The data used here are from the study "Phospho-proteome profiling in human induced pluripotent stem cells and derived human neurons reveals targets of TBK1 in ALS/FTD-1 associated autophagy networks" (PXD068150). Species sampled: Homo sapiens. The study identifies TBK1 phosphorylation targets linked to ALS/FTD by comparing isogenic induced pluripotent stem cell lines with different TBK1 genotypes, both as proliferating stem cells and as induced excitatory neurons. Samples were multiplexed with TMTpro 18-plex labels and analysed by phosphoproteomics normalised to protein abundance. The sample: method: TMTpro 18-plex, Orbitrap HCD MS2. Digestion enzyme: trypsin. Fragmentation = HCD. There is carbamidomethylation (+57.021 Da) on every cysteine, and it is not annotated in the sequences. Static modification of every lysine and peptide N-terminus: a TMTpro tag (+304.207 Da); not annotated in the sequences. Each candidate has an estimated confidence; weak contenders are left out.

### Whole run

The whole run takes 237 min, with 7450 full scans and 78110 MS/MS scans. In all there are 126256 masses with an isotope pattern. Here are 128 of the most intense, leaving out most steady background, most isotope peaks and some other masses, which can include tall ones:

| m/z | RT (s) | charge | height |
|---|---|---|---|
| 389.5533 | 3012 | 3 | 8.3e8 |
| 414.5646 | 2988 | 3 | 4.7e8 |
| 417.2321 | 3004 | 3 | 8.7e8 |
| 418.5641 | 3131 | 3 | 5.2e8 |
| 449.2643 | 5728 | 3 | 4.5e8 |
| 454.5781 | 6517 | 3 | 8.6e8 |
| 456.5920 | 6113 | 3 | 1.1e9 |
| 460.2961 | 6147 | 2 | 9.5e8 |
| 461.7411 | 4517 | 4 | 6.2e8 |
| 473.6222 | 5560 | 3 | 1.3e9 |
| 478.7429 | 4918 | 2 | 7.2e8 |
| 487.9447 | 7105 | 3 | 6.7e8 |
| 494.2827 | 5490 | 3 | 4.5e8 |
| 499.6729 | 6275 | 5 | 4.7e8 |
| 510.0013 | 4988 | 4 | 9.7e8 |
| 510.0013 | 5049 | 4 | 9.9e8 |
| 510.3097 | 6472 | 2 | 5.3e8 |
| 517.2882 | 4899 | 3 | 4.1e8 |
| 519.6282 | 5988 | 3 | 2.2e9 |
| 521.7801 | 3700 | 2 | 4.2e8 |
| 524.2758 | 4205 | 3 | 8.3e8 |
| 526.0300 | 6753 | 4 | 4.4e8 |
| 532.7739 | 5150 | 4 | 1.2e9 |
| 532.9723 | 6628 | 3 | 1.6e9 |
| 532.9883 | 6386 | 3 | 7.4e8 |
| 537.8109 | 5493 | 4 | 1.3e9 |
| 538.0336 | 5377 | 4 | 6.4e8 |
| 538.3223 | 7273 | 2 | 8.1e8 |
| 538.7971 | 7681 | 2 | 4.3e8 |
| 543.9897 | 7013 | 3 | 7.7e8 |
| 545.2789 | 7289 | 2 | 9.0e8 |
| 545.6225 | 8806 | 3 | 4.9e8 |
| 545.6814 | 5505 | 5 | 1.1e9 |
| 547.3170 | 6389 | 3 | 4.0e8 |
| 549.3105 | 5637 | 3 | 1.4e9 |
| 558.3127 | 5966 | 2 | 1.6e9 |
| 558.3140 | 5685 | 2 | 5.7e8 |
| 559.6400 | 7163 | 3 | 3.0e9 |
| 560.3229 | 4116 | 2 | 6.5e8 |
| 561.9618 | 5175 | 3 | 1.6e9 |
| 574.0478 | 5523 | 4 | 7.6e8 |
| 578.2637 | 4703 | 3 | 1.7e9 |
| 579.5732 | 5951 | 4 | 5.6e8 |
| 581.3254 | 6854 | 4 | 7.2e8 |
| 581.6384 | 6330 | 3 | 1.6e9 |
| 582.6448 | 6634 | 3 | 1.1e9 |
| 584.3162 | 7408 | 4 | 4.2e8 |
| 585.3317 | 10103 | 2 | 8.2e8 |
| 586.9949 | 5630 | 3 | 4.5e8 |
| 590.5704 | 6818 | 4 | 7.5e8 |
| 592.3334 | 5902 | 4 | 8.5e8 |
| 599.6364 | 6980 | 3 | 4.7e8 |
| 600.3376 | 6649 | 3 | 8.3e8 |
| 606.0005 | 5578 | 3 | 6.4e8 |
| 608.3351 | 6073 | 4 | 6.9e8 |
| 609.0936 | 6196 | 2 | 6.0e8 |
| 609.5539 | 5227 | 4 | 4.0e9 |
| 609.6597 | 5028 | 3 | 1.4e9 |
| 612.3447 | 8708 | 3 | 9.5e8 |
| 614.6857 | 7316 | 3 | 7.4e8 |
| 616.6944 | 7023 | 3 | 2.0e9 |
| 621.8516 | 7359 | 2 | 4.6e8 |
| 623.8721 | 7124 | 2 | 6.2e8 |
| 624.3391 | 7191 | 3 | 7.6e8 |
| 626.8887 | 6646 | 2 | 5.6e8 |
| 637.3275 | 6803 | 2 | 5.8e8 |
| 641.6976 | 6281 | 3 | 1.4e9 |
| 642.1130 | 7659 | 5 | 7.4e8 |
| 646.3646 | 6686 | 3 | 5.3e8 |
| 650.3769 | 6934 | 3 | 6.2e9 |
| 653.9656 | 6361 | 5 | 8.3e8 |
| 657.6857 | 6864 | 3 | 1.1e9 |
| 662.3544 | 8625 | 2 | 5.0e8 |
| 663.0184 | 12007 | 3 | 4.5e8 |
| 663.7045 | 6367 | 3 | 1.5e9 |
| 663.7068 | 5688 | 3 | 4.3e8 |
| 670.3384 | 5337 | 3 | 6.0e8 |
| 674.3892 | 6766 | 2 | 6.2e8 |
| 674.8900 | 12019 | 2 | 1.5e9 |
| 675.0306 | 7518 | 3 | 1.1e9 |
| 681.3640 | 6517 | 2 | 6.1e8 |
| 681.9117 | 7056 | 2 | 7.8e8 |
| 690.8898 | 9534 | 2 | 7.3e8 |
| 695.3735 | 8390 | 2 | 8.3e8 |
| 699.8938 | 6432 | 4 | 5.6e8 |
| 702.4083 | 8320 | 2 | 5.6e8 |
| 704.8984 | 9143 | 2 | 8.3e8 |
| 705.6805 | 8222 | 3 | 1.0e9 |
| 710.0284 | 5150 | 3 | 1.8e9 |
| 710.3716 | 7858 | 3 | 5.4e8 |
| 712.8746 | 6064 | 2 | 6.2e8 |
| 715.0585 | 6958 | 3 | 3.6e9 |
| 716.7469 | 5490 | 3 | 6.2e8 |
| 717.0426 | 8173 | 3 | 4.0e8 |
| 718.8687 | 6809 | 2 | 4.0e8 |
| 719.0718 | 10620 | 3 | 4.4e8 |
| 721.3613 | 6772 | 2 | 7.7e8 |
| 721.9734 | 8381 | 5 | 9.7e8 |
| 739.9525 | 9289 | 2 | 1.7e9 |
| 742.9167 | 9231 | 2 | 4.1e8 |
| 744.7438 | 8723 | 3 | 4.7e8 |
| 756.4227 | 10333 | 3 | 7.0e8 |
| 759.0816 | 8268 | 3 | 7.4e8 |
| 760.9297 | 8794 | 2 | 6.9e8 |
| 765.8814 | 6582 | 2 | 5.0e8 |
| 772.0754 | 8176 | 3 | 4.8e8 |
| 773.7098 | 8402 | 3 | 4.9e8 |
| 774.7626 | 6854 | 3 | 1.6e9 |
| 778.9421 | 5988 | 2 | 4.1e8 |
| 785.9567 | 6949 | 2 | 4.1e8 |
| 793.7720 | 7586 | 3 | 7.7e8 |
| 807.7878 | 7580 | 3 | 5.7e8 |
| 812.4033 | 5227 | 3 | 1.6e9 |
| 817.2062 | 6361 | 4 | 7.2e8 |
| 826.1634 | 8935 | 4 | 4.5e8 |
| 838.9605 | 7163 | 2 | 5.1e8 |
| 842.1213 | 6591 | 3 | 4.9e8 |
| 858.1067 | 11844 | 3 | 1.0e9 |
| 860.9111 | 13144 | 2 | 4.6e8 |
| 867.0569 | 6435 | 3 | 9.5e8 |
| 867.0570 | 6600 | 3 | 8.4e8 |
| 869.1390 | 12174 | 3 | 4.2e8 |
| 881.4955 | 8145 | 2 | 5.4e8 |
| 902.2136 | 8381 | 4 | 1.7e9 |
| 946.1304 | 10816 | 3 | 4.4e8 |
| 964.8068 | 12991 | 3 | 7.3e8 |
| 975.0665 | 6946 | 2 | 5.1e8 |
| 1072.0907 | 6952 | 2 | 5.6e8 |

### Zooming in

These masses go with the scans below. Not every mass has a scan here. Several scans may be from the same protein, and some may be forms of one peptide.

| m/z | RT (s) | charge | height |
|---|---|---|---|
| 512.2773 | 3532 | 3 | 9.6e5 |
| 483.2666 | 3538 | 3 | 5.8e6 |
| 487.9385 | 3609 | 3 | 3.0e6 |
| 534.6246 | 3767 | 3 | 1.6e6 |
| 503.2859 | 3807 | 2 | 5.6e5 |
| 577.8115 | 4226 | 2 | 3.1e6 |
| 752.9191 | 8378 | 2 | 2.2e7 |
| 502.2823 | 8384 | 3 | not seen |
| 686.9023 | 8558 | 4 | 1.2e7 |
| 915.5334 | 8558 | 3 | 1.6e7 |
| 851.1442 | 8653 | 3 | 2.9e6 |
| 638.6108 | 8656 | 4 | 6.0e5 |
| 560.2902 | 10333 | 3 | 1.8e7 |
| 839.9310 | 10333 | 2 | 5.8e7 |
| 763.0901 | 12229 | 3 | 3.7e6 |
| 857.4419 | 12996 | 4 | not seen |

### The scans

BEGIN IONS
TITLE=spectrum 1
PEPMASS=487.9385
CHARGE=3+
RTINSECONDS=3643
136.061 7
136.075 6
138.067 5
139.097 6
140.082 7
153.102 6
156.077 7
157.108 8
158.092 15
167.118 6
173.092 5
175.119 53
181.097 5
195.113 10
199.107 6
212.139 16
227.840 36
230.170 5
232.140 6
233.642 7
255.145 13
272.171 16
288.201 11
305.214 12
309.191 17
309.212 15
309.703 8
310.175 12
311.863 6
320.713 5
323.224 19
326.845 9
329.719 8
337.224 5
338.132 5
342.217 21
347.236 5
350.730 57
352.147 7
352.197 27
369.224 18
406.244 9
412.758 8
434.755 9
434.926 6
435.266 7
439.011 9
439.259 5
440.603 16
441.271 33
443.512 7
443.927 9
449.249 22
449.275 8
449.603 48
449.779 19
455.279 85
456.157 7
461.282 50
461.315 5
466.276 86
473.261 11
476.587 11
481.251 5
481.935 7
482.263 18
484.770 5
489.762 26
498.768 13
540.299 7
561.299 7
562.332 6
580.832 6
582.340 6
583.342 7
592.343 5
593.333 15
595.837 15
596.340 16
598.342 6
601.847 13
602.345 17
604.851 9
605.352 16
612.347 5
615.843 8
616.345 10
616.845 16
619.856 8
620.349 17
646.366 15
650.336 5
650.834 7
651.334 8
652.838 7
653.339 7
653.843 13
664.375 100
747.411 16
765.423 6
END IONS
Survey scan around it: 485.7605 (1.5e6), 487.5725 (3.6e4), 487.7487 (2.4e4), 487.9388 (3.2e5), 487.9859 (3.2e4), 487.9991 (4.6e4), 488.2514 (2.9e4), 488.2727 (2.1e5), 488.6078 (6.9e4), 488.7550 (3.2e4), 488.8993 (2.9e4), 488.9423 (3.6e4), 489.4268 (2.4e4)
Interpretation: RRT[+79.9663]PTPPPR (prob. 98%)
Source protein: Serine/arginine repetitive matrix protein 1 (SRRM1, Q8IYB3)
Interpreted peaks: y1-H2O+ = 157.11, y1-NH3+ = 158.09, internal PP-CO = 167.12, y1+ = 175.12, internal PT-H2O = 181.10, internal PP = 195.11, internal PT = 199.11, y4++ = 233.64, y2-NH3+ = 255.15, y2+ = 272.17, tag ion = 305.21, b2++ = 309.21, b3-H3PO4++ = 350.73, y3-NH3+ = 352.20, y3+ = 369.22, y4-NH3+ = 449.25, b5-H3PO4++ = 449.78, parent-H3PO4+++ = 455.28, b1+ = 461.32, y4+ = 466.28, parent-H2O+++ = 481.94, parent-NH3+++ = 482.26, b5-H2O++ = 489.76, b5++ = 498.77, y6-H2O+ = 646.37, y6+ = 664.38, y7-H3PO4+ = 747.41

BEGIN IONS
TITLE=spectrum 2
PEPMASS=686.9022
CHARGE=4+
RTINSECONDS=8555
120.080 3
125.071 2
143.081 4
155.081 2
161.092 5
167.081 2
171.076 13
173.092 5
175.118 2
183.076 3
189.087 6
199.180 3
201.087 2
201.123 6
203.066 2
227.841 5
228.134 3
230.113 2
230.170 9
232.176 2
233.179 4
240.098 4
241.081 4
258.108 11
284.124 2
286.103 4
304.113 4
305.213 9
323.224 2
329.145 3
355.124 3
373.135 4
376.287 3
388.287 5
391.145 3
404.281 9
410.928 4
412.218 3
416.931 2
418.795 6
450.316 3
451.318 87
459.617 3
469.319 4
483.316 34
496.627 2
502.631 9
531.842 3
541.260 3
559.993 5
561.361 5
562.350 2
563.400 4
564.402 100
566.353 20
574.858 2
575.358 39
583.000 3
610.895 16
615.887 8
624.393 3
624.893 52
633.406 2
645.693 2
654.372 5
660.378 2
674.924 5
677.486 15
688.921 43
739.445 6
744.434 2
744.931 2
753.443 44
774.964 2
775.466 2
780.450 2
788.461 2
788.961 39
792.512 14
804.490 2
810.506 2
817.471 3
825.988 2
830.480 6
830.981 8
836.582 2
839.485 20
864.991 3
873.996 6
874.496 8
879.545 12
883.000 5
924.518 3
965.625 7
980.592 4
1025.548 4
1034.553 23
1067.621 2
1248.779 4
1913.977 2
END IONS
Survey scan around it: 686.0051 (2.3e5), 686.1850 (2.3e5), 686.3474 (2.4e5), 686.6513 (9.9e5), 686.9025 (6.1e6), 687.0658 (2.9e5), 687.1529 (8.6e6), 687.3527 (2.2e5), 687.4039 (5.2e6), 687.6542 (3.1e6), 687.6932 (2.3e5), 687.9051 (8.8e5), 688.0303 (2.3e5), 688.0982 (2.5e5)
Interpretation: VKEPSVQEATSTSDILK (prob. 99%)
Source protein: Serine/arginine repetitive matrix protein 1 (SRRM1, Q8IYB3)
Interpreted peaks: internal AT-H2O = 155.08, internal TS-CO = 161.09, internal TS-H2O = 171.08, internal AT = 173.09, internal EA-H2O = 183.08, internal TS = 189.09, internal EA = 201.09, internal SD = 203.07, internal VQ = 228.13, internal QE-CO = 230.11, internal QE-H2O = 240.10, internal QE = 258.11, internal TSD-H2O = 286.10, internal TSD = 304.11, tag ion = 305.21, internal QEA = 329.15, a1+ = 376.29, internal STSD = 391.15, b1+ = 404.28, internal PSVQ = 412.22, b2++ = 418.80, y1+ = 451.32, b3++ = 483.32, b4++ = 531.84, internal PSVQE = 541.26, internal KE = 562.35, y2+ = 564.40, b5-H2O++ = 566.35, b5++ = 575.36, b6-H2O++ = 615.89, b6++ = 624.89, y3+ = 677.49, b7++ = 688.92, b8-H2O++ = 744.43, b8-NH3++ = 744.93, b8++ = 753.44, b9-NH3++ = 780.45, b9++ = 788.96, y4+ = 792.51, b10-H2O++ = 830.48, b10-H2O++ isotope = 830.98, b2+ = 836.58, b10++ = 839.49, b11-H2O++ = 874.00, b11-H2O++ isotope = 874.50, y5+ = 879.55, b11++ = 883.00, b12-H2O++ = 924.52, b3+ = 965.63, y6+ = 980.59, b14-H2O++ = 1025.55, b14++ = 1034.55, y7+ = 1067.62, b6+ = 1248.78

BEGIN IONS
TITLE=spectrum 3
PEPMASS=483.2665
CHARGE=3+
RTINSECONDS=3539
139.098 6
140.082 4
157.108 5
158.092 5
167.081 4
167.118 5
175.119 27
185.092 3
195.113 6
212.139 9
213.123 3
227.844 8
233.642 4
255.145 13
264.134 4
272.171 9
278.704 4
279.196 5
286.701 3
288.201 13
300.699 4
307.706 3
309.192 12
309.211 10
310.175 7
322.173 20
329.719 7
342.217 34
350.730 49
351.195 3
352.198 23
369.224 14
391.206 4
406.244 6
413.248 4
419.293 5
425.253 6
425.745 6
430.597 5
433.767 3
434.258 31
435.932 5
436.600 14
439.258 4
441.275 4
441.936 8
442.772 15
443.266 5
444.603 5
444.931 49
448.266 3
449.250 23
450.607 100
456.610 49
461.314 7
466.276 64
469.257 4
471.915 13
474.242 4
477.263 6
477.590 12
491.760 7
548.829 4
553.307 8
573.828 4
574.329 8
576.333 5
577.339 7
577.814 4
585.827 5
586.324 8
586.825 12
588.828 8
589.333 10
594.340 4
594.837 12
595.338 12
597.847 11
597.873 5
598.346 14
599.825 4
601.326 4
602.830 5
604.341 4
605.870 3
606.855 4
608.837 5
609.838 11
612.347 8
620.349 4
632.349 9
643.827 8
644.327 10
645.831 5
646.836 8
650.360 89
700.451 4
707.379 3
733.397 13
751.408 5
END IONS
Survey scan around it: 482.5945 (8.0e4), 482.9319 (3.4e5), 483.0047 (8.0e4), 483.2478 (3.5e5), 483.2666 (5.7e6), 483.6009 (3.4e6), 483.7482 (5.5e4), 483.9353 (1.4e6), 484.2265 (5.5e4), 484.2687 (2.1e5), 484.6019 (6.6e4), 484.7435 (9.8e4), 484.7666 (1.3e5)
Interpretation: RRT[+79.9663]PSPPPR (prob. 99%)
Source protein: Serine/arginine repetitive matrix protein 1 (SRRM1, Q8IYB3)
Interpreted peaks: y1-H2O+ = 157.11, y1-NH3+ = 158.09, internal PS-H2O = 167.08, internal PP-CO = 167.12, y1+ = 175.12, internal PS = 185.09, internal PP = 195.11, y4++ = 233.64, y2-NH3+ = 255.15, y2+ = 272.17, b2-NH3++ = 300.70, b2++ = 309.21, b3-H3PO4++ = 350.73, y3-NH3+ = 352.20, y3+ = 369.22, b3-NH3++ = 391.21, b5-H3PO4++ = 442.77, y4-H2O+ = 448.27, y4-NH3+ = 449.25, parent-H3PO4+++ = 450.61, b1+ = 461.31, y4+ = 466.28, parent-H2O+++ = 477.26, parent-NH3+++ = 477.59, b5++ = 491.76, y5+ = 553.31, y6-H2O+ = 632.35, y6+ = 650.36, b3-H3PO4+ = 700.45, y7-H3PO4+ = 733.40

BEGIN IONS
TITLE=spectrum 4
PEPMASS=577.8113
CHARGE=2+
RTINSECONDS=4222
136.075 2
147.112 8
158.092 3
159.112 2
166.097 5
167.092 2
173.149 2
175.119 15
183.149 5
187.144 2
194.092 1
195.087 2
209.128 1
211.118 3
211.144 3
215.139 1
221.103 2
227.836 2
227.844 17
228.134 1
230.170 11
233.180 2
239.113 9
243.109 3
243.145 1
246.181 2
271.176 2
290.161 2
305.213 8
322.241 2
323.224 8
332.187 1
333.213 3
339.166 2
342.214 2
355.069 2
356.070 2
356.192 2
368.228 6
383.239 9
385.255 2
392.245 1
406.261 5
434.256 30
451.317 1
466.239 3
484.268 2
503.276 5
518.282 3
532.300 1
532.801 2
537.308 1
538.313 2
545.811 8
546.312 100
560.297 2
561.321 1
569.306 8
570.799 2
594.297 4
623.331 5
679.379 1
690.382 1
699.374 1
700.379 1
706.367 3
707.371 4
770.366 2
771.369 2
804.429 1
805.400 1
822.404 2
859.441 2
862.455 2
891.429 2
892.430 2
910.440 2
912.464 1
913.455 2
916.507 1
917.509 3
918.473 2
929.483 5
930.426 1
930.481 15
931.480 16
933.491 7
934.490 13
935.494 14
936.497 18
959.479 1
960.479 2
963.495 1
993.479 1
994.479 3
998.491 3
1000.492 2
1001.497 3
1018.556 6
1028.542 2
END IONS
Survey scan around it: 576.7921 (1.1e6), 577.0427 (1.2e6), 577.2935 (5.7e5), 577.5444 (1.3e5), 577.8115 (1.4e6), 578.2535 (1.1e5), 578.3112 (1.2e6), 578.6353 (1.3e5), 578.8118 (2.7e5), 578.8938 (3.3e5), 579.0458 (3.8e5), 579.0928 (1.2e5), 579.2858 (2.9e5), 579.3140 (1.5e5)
Interpretation: SSSGM[+15.9949]PIR (prob. 90%)
Source protein: Beta-adducin (ADD2, P35612)
Interpreted peaks: y1-NH3+ = 158.09, y1+ = 175.12, y2-NH3+ = 271.18, tag ion = 305.21, y3-NH3+ = 368.23, y3+ = 385.26, b1+ = 392.25, a3+ = 538.31, parent-CH4SO++ = 545.81, b4+ = 623.33, y7-CH4SO+ = 699.37, b5-CH4SO+ = 706.37, b5+ = 770.37, b7-CH4SO+ = 916.51

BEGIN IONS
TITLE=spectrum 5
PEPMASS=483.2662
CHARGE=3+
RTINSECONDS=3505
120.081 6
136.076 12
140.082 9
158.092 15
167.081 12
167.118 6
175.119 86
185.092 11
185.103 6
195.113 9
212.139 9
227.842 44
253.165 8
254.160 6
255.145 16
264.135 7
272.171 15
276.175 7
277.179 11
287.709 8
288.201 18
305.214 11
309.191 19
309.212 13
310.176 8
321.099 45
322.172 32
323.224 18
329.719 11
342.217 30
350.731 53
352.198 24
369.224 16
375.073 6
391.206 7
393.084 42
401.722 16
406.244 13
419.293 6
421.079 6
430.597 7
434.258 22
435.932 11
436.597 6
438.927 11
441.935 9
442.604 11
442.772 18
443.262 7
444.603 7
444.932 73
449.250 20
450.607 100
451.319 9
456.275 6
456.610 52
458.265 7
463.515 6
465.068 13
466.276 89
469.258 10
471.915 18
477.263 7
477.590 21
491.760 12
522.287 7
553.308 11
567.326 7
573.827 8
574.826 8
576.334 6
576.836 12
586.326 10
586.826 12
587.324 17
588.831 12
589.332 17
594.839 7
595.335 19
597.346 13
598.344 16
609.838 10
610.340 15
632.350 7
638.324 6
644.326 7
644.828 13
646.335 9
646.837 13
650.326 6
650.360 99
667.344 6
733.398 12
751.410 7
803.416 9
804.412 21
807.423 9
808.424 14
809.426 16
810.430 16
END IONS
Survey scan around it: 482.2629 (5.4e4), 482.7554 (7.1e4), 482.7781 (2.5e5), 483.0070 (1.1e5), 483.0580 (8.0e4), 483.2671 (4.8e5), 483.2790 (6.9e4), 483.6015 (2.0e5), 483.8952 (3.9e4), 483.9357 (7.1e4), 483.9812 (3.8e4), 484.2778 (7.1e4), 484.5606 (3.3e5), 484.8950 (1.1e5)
Same precursor as scan 3. The peaks in common include scan 3's b2++, b5++, y1+, y2+, y3+, y4+, y5+ and y6+.
Interpretation: RRT[+79.9663]PSPPPR (prob. 99%)
Source protein: Serine/arginine repetitive matrix protein 1 (SRRM1, Q8IYB3)
Interpreted peaks: y1-NH3+ = 158.09, y1+ = 175.12, y2-H2O+ = 254.16, y2-NH3+ = 255.15, y2+ = 272.17, tag ion = 305.21, b2++ = 309.21, b3-H3PO4++ = 350.73, y3-NH3+ = 352.20, y3+ = 369.22, b3-NH3++ = 391.21, b5-H3PO4++ = 442.77, y4-NH3+ = 449.25, parent-H3PO4+++ = 450.61, y4+ = 466.28, parent-H2O+++ = 477.26, parent-NH3+++ = 477.59, b5++ = 491.76, y5+ = 553.31, y6-H2O+ = 632.35, y6+ = 650.36, y7-H3PO4+ = 733.40

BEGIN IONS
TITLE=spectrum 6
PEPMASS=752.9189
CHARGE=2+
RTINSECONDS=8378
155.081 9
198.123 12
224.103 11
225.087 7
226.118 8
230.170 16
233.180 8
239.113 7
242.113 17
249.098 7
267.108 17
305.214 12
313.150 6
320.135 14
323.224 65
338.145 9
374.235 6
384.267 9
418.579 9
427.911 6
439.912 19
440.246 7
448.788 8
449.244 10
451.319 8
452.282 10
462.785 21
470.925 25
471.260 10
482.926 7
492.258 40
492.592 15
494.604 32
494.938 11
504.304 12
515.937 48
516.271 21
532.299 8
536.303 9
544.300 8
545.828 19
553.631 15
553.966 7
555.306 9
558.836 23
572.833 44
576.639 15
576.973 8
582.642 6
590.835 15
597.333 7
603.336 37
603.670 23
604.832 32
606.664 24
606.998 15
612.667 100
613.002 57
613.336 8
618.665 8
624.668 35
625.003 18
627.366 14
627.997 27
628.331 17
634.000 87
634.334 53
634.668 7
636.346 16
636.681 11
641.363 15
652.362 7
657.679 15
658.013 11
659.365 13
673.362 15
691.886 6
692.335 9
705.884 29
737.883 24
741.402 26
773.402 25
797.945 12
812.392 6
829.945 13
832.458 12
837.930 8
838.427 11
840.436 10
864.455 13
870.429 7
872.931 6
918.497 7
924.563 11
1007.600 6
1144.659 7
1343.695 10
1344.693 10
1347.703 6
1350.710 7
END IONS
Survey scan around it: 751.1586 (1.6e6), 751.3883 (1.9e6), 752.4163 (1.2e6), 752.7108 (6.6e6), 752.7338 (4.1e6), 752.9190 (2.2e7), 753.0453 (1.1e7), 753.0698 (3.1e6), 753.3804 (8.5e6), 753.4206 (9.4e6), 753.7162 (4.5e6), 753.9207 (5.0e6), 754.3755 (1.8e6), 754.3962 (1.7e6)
Interpretation: FAECLEK (prob. 90%)
Source protein: Serine/arginine repetitive matrix protein 1 (SRRM1, Q8IYB3)
Interpreted peaks: tag ion = 305.21, y1+ = 451.32, b1+ = 452.28, b3+ = 652.36, b4+ = 812.39

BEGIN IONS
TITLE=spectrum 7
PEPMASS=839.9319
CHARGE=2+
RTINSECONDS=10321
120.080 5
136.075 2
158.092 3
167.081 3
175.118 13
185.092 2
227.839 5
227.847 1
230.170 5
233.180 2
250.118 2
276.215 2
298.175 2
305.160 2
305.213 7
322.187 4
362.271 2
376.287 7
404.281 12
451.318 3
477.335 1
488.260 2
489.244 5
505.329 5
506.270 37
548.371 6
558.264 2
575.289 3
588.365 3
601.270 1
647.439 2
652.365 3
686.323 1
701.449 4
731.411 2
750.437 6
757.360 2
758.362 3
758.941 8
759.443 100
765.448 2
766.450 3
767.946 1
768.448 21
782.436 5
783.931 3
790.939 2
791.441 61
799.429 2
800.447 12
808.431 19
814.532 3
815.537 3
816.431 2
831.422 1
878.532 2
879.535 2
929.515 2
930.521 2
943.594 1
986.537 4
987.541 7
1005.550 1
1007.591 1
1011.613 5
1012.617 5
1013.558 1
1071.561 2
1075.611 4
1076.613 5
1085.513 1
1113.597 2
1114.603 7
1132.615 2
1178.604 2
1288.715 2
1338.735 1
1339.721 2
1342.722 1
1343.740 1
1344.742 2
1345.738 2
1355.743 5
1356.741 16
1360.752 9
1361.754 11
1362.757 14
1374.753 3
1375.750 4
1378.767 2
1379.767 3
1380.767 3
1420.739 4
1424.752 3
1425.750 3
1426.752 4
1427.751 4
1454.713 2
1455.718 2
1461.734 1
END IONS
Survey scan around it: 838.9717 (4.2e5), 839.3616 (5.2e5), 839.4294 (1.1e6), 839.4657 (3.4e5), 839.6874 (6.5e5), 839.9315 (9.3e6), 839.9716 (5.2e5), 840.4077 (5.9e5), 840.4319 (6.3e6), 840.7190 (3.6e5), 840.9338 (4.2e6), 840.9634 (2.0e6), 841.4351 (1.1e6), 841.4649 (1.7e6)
Interpretation: VTM[+15.9949]ILQS[+79.9663]PSFR (prob. 99%)
Source protein: Beta-adducin (ADD2, P35612)
Interpreted peaks: immonium F = 120.08, y1-NH3+ = 158.09, y1+ = 175.12, y2-NH3+ = 305.16, tag ion = 305.21, y2+ = 322.19, a1+ = 376.29, b1+ = 404.28, a2+ = 477.34, y4-H2O+ = 488.26, y4-NH3+ = 489.24, b2+ = 505.33, y4+ = 506.27, y5-H3PO4+ = 575.29, b3-CH4SO+ = 588.37, b3+ = 652.37, b4-CH4SO+ = 701.45, b4+ = 765.45, parent-H3PO4++ = 790.94, b5-CH4SO+ = 814.53, b5-CH4SO+ isotope = 815.54, y7-H3PO4+ = 816.43, parent-NH3++ = 831.42, b5+ = 878.53, y8-H3PO4+ = 929.52, b7-H3PO4+ = 1075.61

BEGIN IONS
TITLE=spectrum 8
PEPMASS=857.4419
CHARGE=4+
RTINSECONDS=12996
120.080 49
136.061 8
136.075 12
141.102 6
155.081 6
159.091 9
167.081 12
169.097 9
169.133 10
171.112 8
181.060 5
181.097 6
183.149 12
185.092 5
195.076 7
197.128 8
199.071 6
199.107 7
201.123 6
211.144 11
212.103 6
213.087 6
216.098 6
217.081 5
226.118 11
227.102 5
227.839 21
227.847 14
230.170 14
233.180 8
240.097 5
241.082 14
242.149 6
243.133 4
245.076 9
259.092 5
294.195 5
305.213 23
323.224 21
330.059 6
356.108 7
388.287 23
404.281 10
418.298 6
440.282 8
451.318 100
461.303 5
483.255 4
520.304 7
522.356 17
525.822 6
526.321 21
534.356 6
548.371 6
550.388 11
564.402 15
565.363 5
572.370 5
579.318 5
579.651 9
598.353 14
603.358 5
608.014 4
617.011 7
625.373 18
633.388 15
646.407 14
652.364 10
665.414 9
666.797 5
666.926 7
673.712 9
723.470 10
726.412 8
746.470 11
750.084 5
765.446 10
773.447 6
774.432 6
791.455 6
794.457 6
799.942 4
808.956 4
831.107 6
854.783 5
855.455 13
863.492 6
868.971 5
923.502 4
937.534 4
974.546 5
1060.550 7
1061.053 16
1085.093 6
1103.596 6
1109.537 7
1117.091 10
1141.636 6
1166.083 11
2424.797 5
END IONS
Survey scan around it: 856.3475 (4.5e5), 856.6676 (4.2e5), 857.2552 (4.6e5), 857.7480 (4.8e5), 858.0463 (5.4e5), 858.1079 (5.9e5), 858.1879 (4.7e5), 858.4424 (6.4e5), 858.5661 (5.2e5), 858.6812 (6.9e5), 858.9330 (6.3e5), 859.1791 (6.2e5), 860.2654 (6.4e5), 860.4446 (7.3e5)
Against scan 7, this peptide measures about 1747.89 Da heavier. The peaks in common include scan 7's b1+, b3+ and b4+.
Interpretation: VTM[+15.9949]ILQS[+79.9663]PSFREELEGLIQEQM[+15.9949]K (prob. 75%) or VTM[+15.9949]ILQSPS[+79.9663]FREELEGLIQEQM[+15.9949]K (prob. 10%)
Source protein: Beta-adducin (ADD2, P35612)
Interpreted peaks (top candidate): immonium F = 120.08, tag ion = 305.21, b1+ = 404.28, y1+ = 451.32, y5-H2O++ = 483.26, y2-CH4SO+ = 534.36, y2+ = 598.35, b3+ = 652.36, y3+ = 726.41, b4+ = 765.45, y4-CH4SO+ = 791.46, y4+ = 855.46, b16-H3PO4++ = 1060.55, b16-H3PO4++ isotope = 1061.05, b16++ = 1109.54, b17-H3PO4++ = 1117.09, b17++ = 1166.08

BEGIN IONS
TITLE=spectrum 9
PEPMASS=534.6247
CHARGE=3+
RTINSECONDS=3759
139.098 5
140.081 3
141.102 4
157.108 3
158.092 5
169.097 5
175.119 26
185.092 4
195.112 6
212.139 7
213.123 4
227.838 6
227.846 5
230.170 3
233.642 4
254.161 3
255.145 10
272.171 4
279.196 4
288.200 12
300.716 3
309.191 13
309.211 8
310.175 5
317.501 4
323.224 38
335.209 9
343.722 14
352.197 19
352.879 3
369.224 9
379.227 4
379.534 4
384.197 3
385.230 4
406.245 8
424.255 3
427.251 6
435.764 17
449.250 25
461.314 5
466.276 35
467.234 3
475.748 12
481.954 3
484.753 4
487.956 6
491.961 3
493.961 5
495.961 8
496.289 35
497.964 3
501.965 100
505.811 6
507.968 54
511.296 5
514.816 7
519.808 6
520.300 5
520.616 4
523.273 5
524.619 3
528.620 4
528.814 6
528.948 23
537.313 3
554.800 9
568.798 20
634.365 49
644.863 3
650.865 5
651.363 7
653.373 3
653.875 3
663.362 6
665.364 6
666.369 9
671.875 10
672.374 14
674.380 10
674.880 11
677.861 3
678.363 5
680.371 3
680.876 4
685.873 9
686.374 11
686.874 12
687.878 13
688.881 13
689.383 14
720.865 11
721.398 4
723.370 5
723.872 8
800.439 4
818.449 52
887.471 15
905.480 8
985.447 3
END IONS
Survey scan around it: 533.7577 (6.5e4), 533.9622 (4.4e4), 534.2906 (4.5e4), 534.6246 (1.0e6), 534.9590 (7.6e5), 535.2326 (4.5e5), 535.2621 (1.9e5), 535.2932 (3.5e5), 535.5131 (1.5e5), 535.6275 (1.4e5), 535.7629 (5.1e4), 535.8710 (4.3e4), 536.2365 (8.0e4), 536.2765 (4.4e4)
Interpretation: RRS[+79.9663]PSPAPPPR (prob. 99%)
Source protein: Serine/arginine repetitive matrix protein 1 (SRRM1, Q8IYB3)
Interpreted peaks: internal PA-CO = 141.10, y1-H2O+ = 157.11, y1-NH3+ = 158.09, internal PA = 169.10, y1+ = 175.12, internal PS = 185.09, internal PP = 195.11, y4++ = 233.64, y2-H2O+ = 254.16, y2-NH3+ = 255.15, y2+ = 272.17, b2++ = 309.21, b3-H3PO4++ = 343.72, y3-NH3+ = 352.20, y3+ = 369.22, b3-NH3++ = 384.20, b5-H3PO4++ = 435.76, y4-NH3+ = 449.25, b1+ = 461.31, y4+ = 466.28, b5-H2O++ = 475.75, b5++ = 484.75, parent-H3PO4+++ = 501.97, b7-H3PO4++ = 519.81, parent-H2O+++ = 528.62, parent-NH3+++ = 528.95, y5+ = 537.31, b7++ = 568.80, y6+ = 634.37, y7+ = 721.40, y8-H2O+ = 800.44, y8+ = 818.45, y9-H3PO4+ = 887.47, y9+ = 985.45

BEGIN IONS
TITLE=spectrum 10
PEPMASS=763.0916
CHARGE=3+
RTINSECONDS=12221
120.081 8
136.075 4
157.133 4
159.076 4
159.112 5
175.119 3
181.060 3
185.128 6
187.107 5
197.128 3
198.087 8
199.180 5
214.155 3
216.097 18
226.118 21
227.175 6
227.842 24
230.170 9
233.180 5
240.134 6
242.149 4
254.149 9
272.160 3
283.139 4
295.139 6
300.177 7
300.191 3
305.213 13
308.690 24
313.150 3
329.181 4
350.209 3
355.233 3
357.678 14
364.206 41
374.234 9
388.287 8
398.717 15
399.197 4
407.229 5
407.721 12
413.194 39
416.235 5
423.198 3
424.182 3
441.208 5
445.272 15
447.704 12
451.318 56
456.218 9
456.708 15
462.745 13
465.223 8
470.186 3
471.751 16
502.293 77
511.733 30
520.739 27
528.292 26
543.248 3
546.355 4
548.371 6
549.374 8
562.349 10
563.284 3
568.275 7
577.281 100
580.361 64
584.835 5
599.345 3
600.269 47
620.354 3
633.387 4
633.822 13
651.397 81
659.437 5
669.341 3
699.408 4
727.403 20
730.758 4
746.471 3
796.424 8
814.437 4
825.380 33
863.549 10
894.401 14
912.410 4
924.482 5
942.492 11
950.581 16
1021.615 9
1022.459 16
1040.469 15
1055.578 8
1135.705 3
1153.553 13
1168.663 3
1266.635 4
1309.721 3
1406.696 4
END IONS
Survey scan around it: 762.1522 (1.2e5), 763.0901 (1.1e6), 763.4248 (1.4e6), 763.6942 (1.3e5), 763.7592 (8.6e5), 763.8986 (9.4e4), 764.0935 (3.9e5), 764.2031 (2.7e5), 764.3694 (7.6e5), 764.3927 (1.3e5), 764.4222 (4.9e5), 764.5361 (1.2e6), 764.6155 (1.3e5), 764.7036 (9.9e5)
Interpretation: S[+79.9663]AGPQSQLLASVIAEK (prob. 99%)
Source protein: Beta-adducin (ADD2, P35612)
Interpreted peaks: internal LA-CO = 157.13, internal AS = 159.08, internal SV-CO = 159.11, internal LA = 185.13, internal SV = 187.11, internal QS-H2O = 198.09, internal LL-CO = 199.18, internal QL-CO = 214.16, internal QS = 216.10, internal PQ = 226.12, internal LL = 227.18, internal QL = 242.15, internal LAS-H2O = 254.15, internal LAS = 272.16, internal GPQ = 283.14, internal PQS-H2O = 295.14, internal SVI = 300.19, tag ion = 305.21, internal PQS = 313.15, internal SQL = 329.18, internal QLL = 355.23, y4-NH3++ = 374.23, internal PQSQ = 441.21, b2-H3PO4+ = 445.27, y1+ = 451.32, b3-H3PO4+ = 502.29, b2+ = 543.25, y2-H2O+ = 562.35, y2+ = 580.36, b4-H3PO4+ = 599.35, b3+ = 600.27, y3-H2O+ = 633.39, y3+ = 651.40, b5-H3PO4+ = 727.40, y4-H2O+ = 746.47, b6-H3PO4+ = 814.44, b5+ = 825.38, y5+ = 863.55, b6-H2O+ = 894.40, b6+ = 912.41, b7-H3PO4+ = 942.49, y6+ = 950.58, y7+ = 1021.62, b7-H2O+ = 1022.46, b7+ = 1040.47, b8-H3PO4+ = 1055.58, b8+ = 1153.55, b9-H3PO4+ = 1168.66, b9+ = 1266.64, b11-H2O+ = 1406.70

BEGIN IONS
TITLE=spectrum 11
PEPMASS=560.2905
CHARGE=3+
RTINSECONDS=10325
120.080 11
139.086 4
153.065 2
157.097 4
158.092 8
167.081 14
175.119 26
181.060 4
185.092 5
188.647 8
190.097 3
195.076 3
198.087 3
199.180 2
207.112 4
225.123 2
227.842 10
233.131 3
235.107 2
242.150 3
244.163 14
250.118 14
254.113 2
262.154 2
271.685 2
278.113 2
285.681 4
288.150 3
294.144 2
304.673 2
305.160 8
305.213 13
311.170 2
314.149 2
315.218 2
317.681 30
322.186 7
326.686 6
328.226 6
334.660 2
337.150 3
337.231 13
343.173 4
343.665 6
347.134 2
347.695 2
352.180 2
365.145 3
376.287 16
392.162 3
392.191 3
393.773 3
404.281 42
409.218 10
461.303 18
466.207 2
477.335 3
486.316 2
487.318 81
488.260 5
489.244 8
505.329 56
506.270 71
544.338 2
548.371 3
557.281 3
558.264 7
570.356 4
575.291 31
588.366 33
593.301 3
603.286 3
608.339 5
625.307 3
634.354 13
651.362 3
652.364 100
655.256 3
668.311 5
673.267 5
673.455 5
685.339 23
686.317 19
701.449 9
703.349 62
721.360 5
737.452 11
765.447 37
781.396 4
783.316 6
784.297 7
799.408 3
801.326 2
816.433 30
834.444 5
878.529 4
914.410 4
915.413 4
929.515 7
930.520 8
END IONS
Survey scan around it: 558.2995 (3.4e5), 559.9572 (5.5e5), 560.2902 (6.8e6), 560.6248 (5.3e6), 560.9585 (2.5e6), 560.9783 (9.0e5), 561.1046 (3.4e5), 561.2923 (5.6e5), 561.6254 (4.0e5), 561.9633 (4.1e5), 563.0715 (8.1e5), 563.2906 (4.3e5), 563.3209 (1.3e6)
Same neutral mass as scan 7, in a different charge state and at about the same time. The peaks in common include scan 7's b1+, b2+, b3+, b4+, b5+, y1+, y2+ and y4+.
Interpretation: VTM[+15.9949]ILQS[+79.9663]PSFR (prob. 99%)
Source protein: Beta-adducin (ADD2, P35612)
Interpreted peaks: immonium F = 120.08, internal PS-CO = 157.10, y1-NH3+ = 158.09, internal PS-H2O = 167.08, y1+ = 175.12, internal PS = 185.09, internal SF-CO = 207.11, internal SF = 235.11, internal LQ = 242.15, y5-H3PO4++ = 288.15, y2-NH3+ = 305.16, tag ion = 305.21, y2+ = 322.19, y6-H3PO4++ = 352.18, a1+ = 376.29, y6-H2O++ = 392.16, y3-NH3+ = 392.19, b1+ = 404.28, y3+ = 409.22, a2+ = 477.34, b2-H2O+ = 487.32, y4-H2O+ = 488.26, y4-NH3+ = 489.24, b2+ = 505.33, y4+ = 506.27, y5-H3PO4+ = 575.29, b3-CH4SO+ = 588.37, b3-H2O+ = 634.35, b3+ = 652.36, y5-H2O+ = 655.26, y5+ = 673.27, b4-CH4SO+ = 701.45, y6-H3PO4+ = 703.35, a4+ = 737.45, b4+ = 765.45, y6-H2O+ = 783.32, y6-NH3+ = 784.30, y6+ = 801.33, y7-H3PO4+ = 816.43, b5+ = 878.53, y7+ = 914.41, y7+ isotope = 915.41, y8-H3PO4+ = 929.52, y8-H3PO4+ isotope = 930.52

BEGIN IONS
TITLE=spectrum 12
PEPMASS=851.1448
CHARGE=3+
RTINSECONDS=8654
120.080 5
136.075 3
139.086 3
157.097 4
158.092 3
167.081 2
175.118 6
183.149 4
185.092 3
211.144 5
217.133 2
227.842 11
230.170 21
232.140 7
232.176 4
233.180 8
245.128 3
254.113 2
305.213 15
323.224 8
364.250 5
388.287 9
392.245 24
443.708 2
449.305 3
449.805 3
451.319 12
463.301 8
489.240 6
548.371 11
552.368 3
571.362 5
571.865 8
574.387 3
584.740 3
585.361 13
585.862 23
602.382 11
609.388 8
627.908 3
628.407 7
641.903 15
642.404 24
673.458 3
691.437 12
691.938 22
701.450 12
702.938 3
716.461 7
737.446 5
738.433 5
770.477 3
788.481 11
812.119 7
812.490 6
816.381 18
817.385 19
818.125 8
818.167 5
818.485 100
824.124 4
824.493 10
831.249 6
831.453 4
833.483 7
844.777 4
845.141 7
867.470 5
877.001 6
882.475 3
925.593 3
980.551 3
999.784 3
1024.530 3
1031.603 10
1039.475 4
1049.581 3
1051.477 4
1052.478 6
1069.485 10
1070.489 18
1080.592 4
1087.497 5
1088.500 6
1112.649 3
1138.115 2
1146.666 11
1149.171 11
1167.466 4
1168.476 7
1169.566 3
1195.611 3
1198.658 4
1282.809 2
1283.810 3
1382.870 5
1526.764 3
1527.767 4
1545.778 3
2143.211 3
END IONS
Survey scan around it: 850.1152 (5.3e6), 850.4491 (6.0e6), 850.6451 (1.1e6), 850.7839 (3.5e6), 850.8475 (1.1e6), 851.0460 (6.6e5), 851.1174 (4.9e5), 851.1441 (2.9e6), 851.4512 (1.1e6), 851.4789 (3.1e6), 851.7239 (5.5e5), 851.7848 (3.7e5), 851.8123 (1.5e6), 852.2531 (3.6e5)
Interpretation: SPLVSPSKS[+79.9663]LEEGTK (prob. 95%) or SPLVSPS[+79.9663]KSLEEGTK (prob. 5%)
Source protein: Beta-adducin (ADD2, P35612)
Interpreted peaks (top candidate): tag ion = 305.21, a1+ = 364.25, b1+ = 392.25, y1+ = 451.32, y2+ = 552.37, a3+ = 574.39, b3+ = 602.38, y3+ = 609.39, a4+ = 673.46, b4+ = 701.45, b8++ = 702.94, b9-H3PO4++ = 737.45, y4+ = 738.43, b5-H2O+ = 770.48, b5+ = 788.48, parent-H3PO4+++ = 818.49, y10-H3PO4++ = 833.48, parent-H2O+++ = 845.14, y5+ = 867.47, y11-H3PO4++ = 877.00, y10++ = 882.48, y6+ = 980.55, y14-H3PO4++ = 1031.60, y7-H3PO4+ = 1049.58, y14++ = 1080.59

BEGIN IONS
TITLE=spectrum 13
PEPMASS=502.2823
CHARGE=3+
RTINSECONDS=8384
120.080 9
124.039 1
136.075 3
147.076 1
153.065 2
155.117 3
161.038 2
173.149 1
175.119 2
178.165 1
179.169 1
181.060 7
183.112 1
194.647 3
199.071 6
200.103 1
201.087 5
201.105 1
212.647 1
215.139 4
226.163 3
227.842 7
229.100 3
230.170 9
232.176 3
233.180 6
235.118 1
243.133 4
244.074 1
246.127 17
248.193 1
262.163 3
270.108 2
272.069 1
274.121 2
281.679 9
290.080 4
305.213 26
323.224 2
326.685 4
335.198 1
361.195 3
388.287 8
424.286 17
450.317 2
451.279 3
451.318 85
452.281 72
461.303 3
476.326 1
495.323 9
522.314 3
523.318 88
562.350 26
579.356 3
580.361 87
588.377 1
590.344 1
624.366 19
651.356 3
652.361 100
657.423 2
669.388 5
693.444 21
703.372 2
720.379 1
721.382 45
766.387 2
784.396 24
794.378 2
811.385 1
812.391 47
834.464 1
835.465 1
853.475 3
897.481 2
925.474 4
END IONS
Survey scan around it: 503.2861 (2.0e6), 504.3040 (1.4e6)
Same neutral mass as scan 6, at another charge and at about the same time. Recurring here: scan 6's b1+, b3+, b4+ and y1+.
Interpretation: FAECLEK (prob. 99%)
Source protein: Serine/arginine repetitive matrix protein 1 (SRRM1, Q8IYB3)
Interpreted peaks: immonium F = 120.08, internal AE = 201.09, internal LE-CO = 215.14, y1++ = 226.16, internal LE = 243.13, internal CL-CO = 246.13, internal EC-H2O = 272.07, internal CL = 274.12, y2-H2O++ = 281.68, internal EC = 290.08, tag ion = 305.21, a1+ = 424.29, y1+ = 451.32, b1+ = 452.28, a2+ = 495.32, b2+ = 523.32, y2-H2O+ = 562.35, y2+ = 580.36, a3+ = 624.37, b3+ = 652.36, y3+ = 693.44, a4+ = 784.40, b4-H2O+ = 794.38, b4+ = 812.39, y4-H2O+ = 835.47, y4+ = 853.48, a5+ = 897.48, b5+ = 925.47

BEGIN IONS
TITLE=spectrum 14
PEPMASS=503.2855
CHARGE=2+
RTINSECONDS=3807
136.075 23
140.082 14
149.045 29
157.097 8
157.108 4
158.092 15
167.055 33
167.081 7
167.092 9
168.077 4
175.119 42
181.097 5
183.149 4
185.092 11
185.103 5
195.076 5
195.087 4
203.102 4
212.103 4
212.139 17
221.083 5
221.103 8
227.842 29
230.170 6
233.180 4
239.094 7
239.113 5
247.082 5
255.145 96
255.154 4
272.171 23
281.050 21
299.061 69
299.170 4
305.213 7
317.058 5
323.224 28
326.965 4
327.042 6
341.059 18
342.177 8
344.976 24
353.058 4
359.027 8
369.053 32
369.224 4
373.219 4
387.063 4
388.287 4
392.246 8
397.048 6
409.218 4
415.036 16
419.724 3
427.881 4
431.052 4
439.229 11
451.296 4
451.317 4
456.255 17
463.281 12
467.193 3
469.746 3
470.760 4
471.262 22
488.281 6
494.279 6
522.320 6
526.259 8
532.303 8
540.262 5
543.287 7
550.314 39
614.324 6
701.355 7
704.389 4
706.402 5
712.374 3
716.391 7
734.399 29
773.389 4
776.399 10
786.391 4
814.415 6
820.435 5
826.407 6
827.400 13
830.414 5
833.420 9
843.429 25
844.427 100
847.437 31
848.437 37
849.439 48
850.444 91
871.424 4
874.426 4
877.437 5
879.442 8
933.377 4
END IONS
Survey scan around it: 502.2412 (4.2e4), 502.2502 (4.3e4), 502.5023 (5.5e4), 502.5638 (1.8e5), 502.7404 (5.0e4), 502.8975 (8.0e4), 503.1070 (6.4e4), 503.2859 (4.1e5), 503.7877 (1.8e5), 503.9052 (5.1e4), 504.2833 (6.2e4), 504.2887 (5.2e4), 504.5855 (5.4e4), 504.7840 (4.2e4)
Interpretation: SASPSPR (prob. 95%)
Source protein: Serine/arginine repetitive matrix protein 1 (SRRM1, Q8IYB3) (or a close relative)
Interpreted peaks: y1-H2O+ = 157.11, y1-NH3+ = 158.09, y1+ = 175.12, y2-NH3+ = 255.15, y2+ = 272.17, tag ion = 305.21, y3-NH3+ = 342.18, b1+ = 392.25, y4-NH3+ = 439.23, y4+ = 456.26, b2+ = 463.28, parent-H2O++ = 494.28, a3+ = 522.32, y5-NH3+ = 526.26, b3-H2O+ = 532.30, y5+ = 543.29, b3+ = 550.31, y6+ = 614.32, a5+ = 706.40, b5-H2O+ = 716.39, b5+ = 734.40

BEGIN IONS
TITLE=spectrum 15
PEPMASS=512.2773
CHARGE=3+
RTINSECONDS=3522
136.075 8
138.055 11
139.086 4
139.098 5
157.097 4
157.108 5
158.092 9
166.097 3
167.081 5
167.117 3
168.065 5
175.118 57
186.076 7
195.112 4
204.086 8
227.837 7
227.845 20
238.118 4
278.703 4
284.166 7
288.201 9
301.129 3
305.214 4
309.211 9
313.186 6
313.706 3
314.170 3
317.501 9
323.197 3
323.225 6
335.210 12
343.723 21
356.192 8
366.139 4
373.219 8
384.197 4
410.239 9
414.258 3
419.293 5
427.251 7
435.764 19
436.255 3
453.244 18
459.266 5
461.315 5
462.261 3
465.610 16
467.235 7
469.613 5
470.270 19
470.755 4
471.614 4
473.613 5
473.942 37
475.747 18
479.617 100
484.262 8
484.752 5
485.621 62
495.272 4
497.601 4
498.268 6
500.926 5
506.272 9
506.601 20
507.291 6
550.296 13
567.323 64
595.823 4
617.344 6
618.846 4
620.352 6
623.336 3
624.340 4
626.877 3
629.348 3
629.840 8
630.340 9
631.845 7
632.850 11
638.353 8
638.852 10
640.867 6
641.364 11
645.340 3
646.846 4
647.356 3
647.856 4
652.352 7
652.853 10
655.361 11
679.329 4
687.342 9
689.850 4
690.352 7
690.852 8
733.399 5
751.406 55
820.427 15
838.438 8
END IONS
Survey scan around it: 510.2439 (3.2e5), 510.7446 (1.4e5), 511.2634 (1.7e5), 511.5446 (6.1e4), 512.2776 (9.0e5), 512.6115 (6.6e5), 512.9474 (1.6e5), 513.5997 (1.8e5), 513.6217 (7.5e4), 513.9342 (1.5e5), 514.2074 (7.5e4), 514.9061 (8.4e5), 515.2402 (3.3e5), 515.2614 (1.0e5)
Interpretation: RRS[+79.9663]PSPPPTR (prob. 98%)
Source protein: Serine/arginine repetitive matrix protein 1 (SRRM1, Q8IYB3)
Interpreted peaks: y1-H2O+ = 157.11, y1-NH3+ = 158.09, internal PP-CO = 167.12, y1+ = 175.12, internal PP = 195.11, y5++ = 284.17, tag ion = 305.21, b2++ = 309.21, b3-H3PO4++ = 343.72, y3-NH3+ = 356.19, y3+ = 373.22, b3-NH3++ = 384.20, b5-H3PO4++ = 435.76, y4-NH3+ = 453.24, b1+ = 461.32, y4+ = 470.27, b5-H2O++ = 475.75, parent-H3PO4+++ = 479.62, b5++ = 484.75, parent-H2O+++ = 506.27, parent-NH3+++ = 506.60, y5-NH3+ = 550.30, y5+ = 567.32, y7-H2O+ = 733.40, y7+ = 751.41, y8-H3PO4+ = 820.43

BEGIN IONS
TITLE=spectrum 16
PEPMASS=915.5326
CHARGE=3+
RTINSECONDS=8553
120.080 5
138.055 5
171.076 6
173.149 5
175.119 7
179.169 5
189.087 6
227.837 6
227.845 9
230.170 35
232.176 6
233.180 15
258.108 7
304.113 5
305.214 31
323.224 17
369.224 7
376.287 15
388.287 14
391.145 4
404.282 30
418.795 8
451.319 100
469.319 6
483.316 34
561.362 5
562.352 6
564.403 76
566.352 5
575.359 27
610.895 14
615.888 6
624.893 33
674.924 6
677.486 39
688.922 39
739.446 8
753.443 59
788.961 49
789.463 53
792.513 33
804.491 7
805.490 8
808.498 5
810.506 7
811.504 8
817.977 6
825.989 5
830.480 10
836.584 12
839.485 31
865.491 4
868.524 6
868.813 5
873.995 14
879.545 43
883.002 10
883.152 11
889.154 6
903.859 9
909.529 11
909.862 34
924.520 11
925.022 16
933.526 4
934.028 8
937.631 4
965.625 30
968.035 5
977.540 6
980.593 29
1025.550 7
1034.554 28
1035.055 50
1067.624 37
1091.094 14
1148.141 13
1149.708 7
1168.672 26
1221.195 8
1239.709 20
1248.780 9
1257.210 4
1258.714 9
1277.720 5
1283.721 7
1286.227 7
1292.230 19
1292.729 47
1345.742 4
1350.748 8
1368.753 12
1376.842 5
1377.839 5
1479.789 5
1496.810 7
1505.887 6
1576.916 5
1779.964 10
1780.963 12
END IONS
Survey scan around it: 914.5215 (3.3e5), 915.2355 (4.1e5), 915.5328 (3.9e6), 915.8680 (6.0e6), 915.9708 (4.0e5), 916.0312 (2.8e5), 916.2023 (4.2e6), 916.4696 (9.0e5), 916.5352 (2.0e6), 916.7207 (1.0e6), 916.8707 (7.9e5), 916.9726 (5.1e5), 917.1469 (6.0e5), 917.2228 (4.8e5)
Same neutral mass as scan 2, at another charge and at about the same time. The peaks in common include scan 2's b14++, y1+, y2+, y3+, y4+, y5+, y6+ and y7+.
Interpretation: VKEPSVQEATSTSDILK (prob. 99%)
Source protein: Serine/arginine repetitive matrix protein 1 (SRRM1, Q8IYB3)
Interpreted peaks: internal TS-H2O = 171.08, internal TS = 189.09, internal QE = 258.11, internal TSD = 304.11, tag ion = 305.21, a1+ = 376.29, internal STSD = 391.15, b1+ = 404.28, b2++ = 418.80, y1+ = 451.32, b3++ = 483.32, internal KE = 562.35, y2+ = 564.40, b5-H2O++ = 566.35, b5++ = 575.36, b6-H2O++ = 615.89, b6++ = 624.89, y3+ = 677.49, b7++ = 688.92, b8++ = 753.44, b9++ = 788.96, b9++ isotope = 789.46, y4+ = 792.51, b10-H2O++ = 830.48, b2+ = 836.58, b10++ = 839.49, b11-H2O++ = 874.00, y5+ = 879.55, b11++ = 883.00, parent-H2O+++ = 909.53, parent-NH3+++ = 909.86, b12-H2O++ = 924.52, b12-H2O++ isotope = 925.02, b12++ = 933.53, b12++ isotope = 934.03, a3+ = 937.63, b3+ = 965.63, b13-H2O++ = 968.04, y6+ = 980.59, b14-H2O++ = 1025.55, b14++ = 1034.55, b14++ isotope = 1035.06, y7+ = 1067.62, b15++ = 1091.09, b5+ = 1149.71, y8+ = 1168.67, y9+ = 1239.71, b6+ = 1248.78, y10-H2O+ = 1350.75, y10+ = 1368.75, b7+ = 1376.84, b7+ isotope = 1377.84, y11-NH3+ = 1479.79, y11+ = 1496.81, b8+ = 1505.89, b9+ = 1576.92, y14+ = 1779.96, y14+ isotope = 1780.96

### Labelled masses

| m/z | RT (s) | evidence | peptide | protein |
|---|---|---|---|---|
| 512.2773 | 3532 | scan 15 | RRS[+79.9663]PSPPPTR | SRRM1 |
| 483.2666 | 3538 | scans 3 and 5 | RRT[+79.9663]PSPPPR | SRRM1 |
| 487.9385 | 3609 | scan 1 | RRT[+79.9663]PTPPPR | SRRM1 |
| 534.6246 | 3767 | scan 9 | RRS[+79.9663]PSPAPPPR | SRRM1 |
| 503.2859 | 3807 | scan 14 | SASPSPR | SRRM1 (or a close relative) |
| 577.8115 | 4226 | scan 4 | SSSGM[+15.9949]PIR | ADD2 |
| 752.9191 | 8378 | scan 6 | FAECLEK | SRRM1 |
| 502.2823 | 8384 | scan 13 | FAECLEK | SRRM1 |
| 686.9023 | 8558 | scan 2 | VKEPSVQEATSTSDILK | SRRM1 |
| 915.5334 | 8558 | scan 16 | VKEPSVQEATSTSDILK | SRRM1 |
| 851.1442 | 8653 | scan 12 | SPLVSPSKS[+79.9663]LEEGTK (site uncertain) | ADD2 |
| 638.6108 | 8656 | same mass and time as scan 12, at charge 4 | SPLVSPSKS[+79.9663]LEEGTK (site uncertain) | ADD2 |
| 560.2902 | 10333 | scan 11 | VTM[+15.9949]ILQS[+79.9663]PSFR | ADD2 |
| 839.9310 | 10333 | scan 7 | VTM[+15.9949]ILQS[+79.9663]PSFR | ADD2 |
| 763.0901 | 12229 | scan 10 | S[+79.9663]AGPQSQLLASVIAEK | ADD2 |
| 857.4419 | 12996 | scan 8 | VTM[+15.9949]ILQS[+79.9663]PSFREELEGLIQEQM[+15.9949]K (site uncertain) | ADD2 |

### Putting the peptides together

- Scans 1, 2, 3, 5, 6, 9, 13, 14, 15 and 16: 7 peptides of Serine/arginine repetitive matrix protein 1 (SRRM1, Q8IYB3). These scans cover residues 30-36, 230-246, 528-534, 547-556, 558-568 and 570-587 of its 904 residues. 1 of the peptides could also come from a close relative.
- Scans 4, 7, 8, 10, 11 and 12: 5 peptides of Beta-adducin (ADD2, P35612). These scans cover residues 54-76, 471-478, 512-527 and 613-627 of its 726 residues.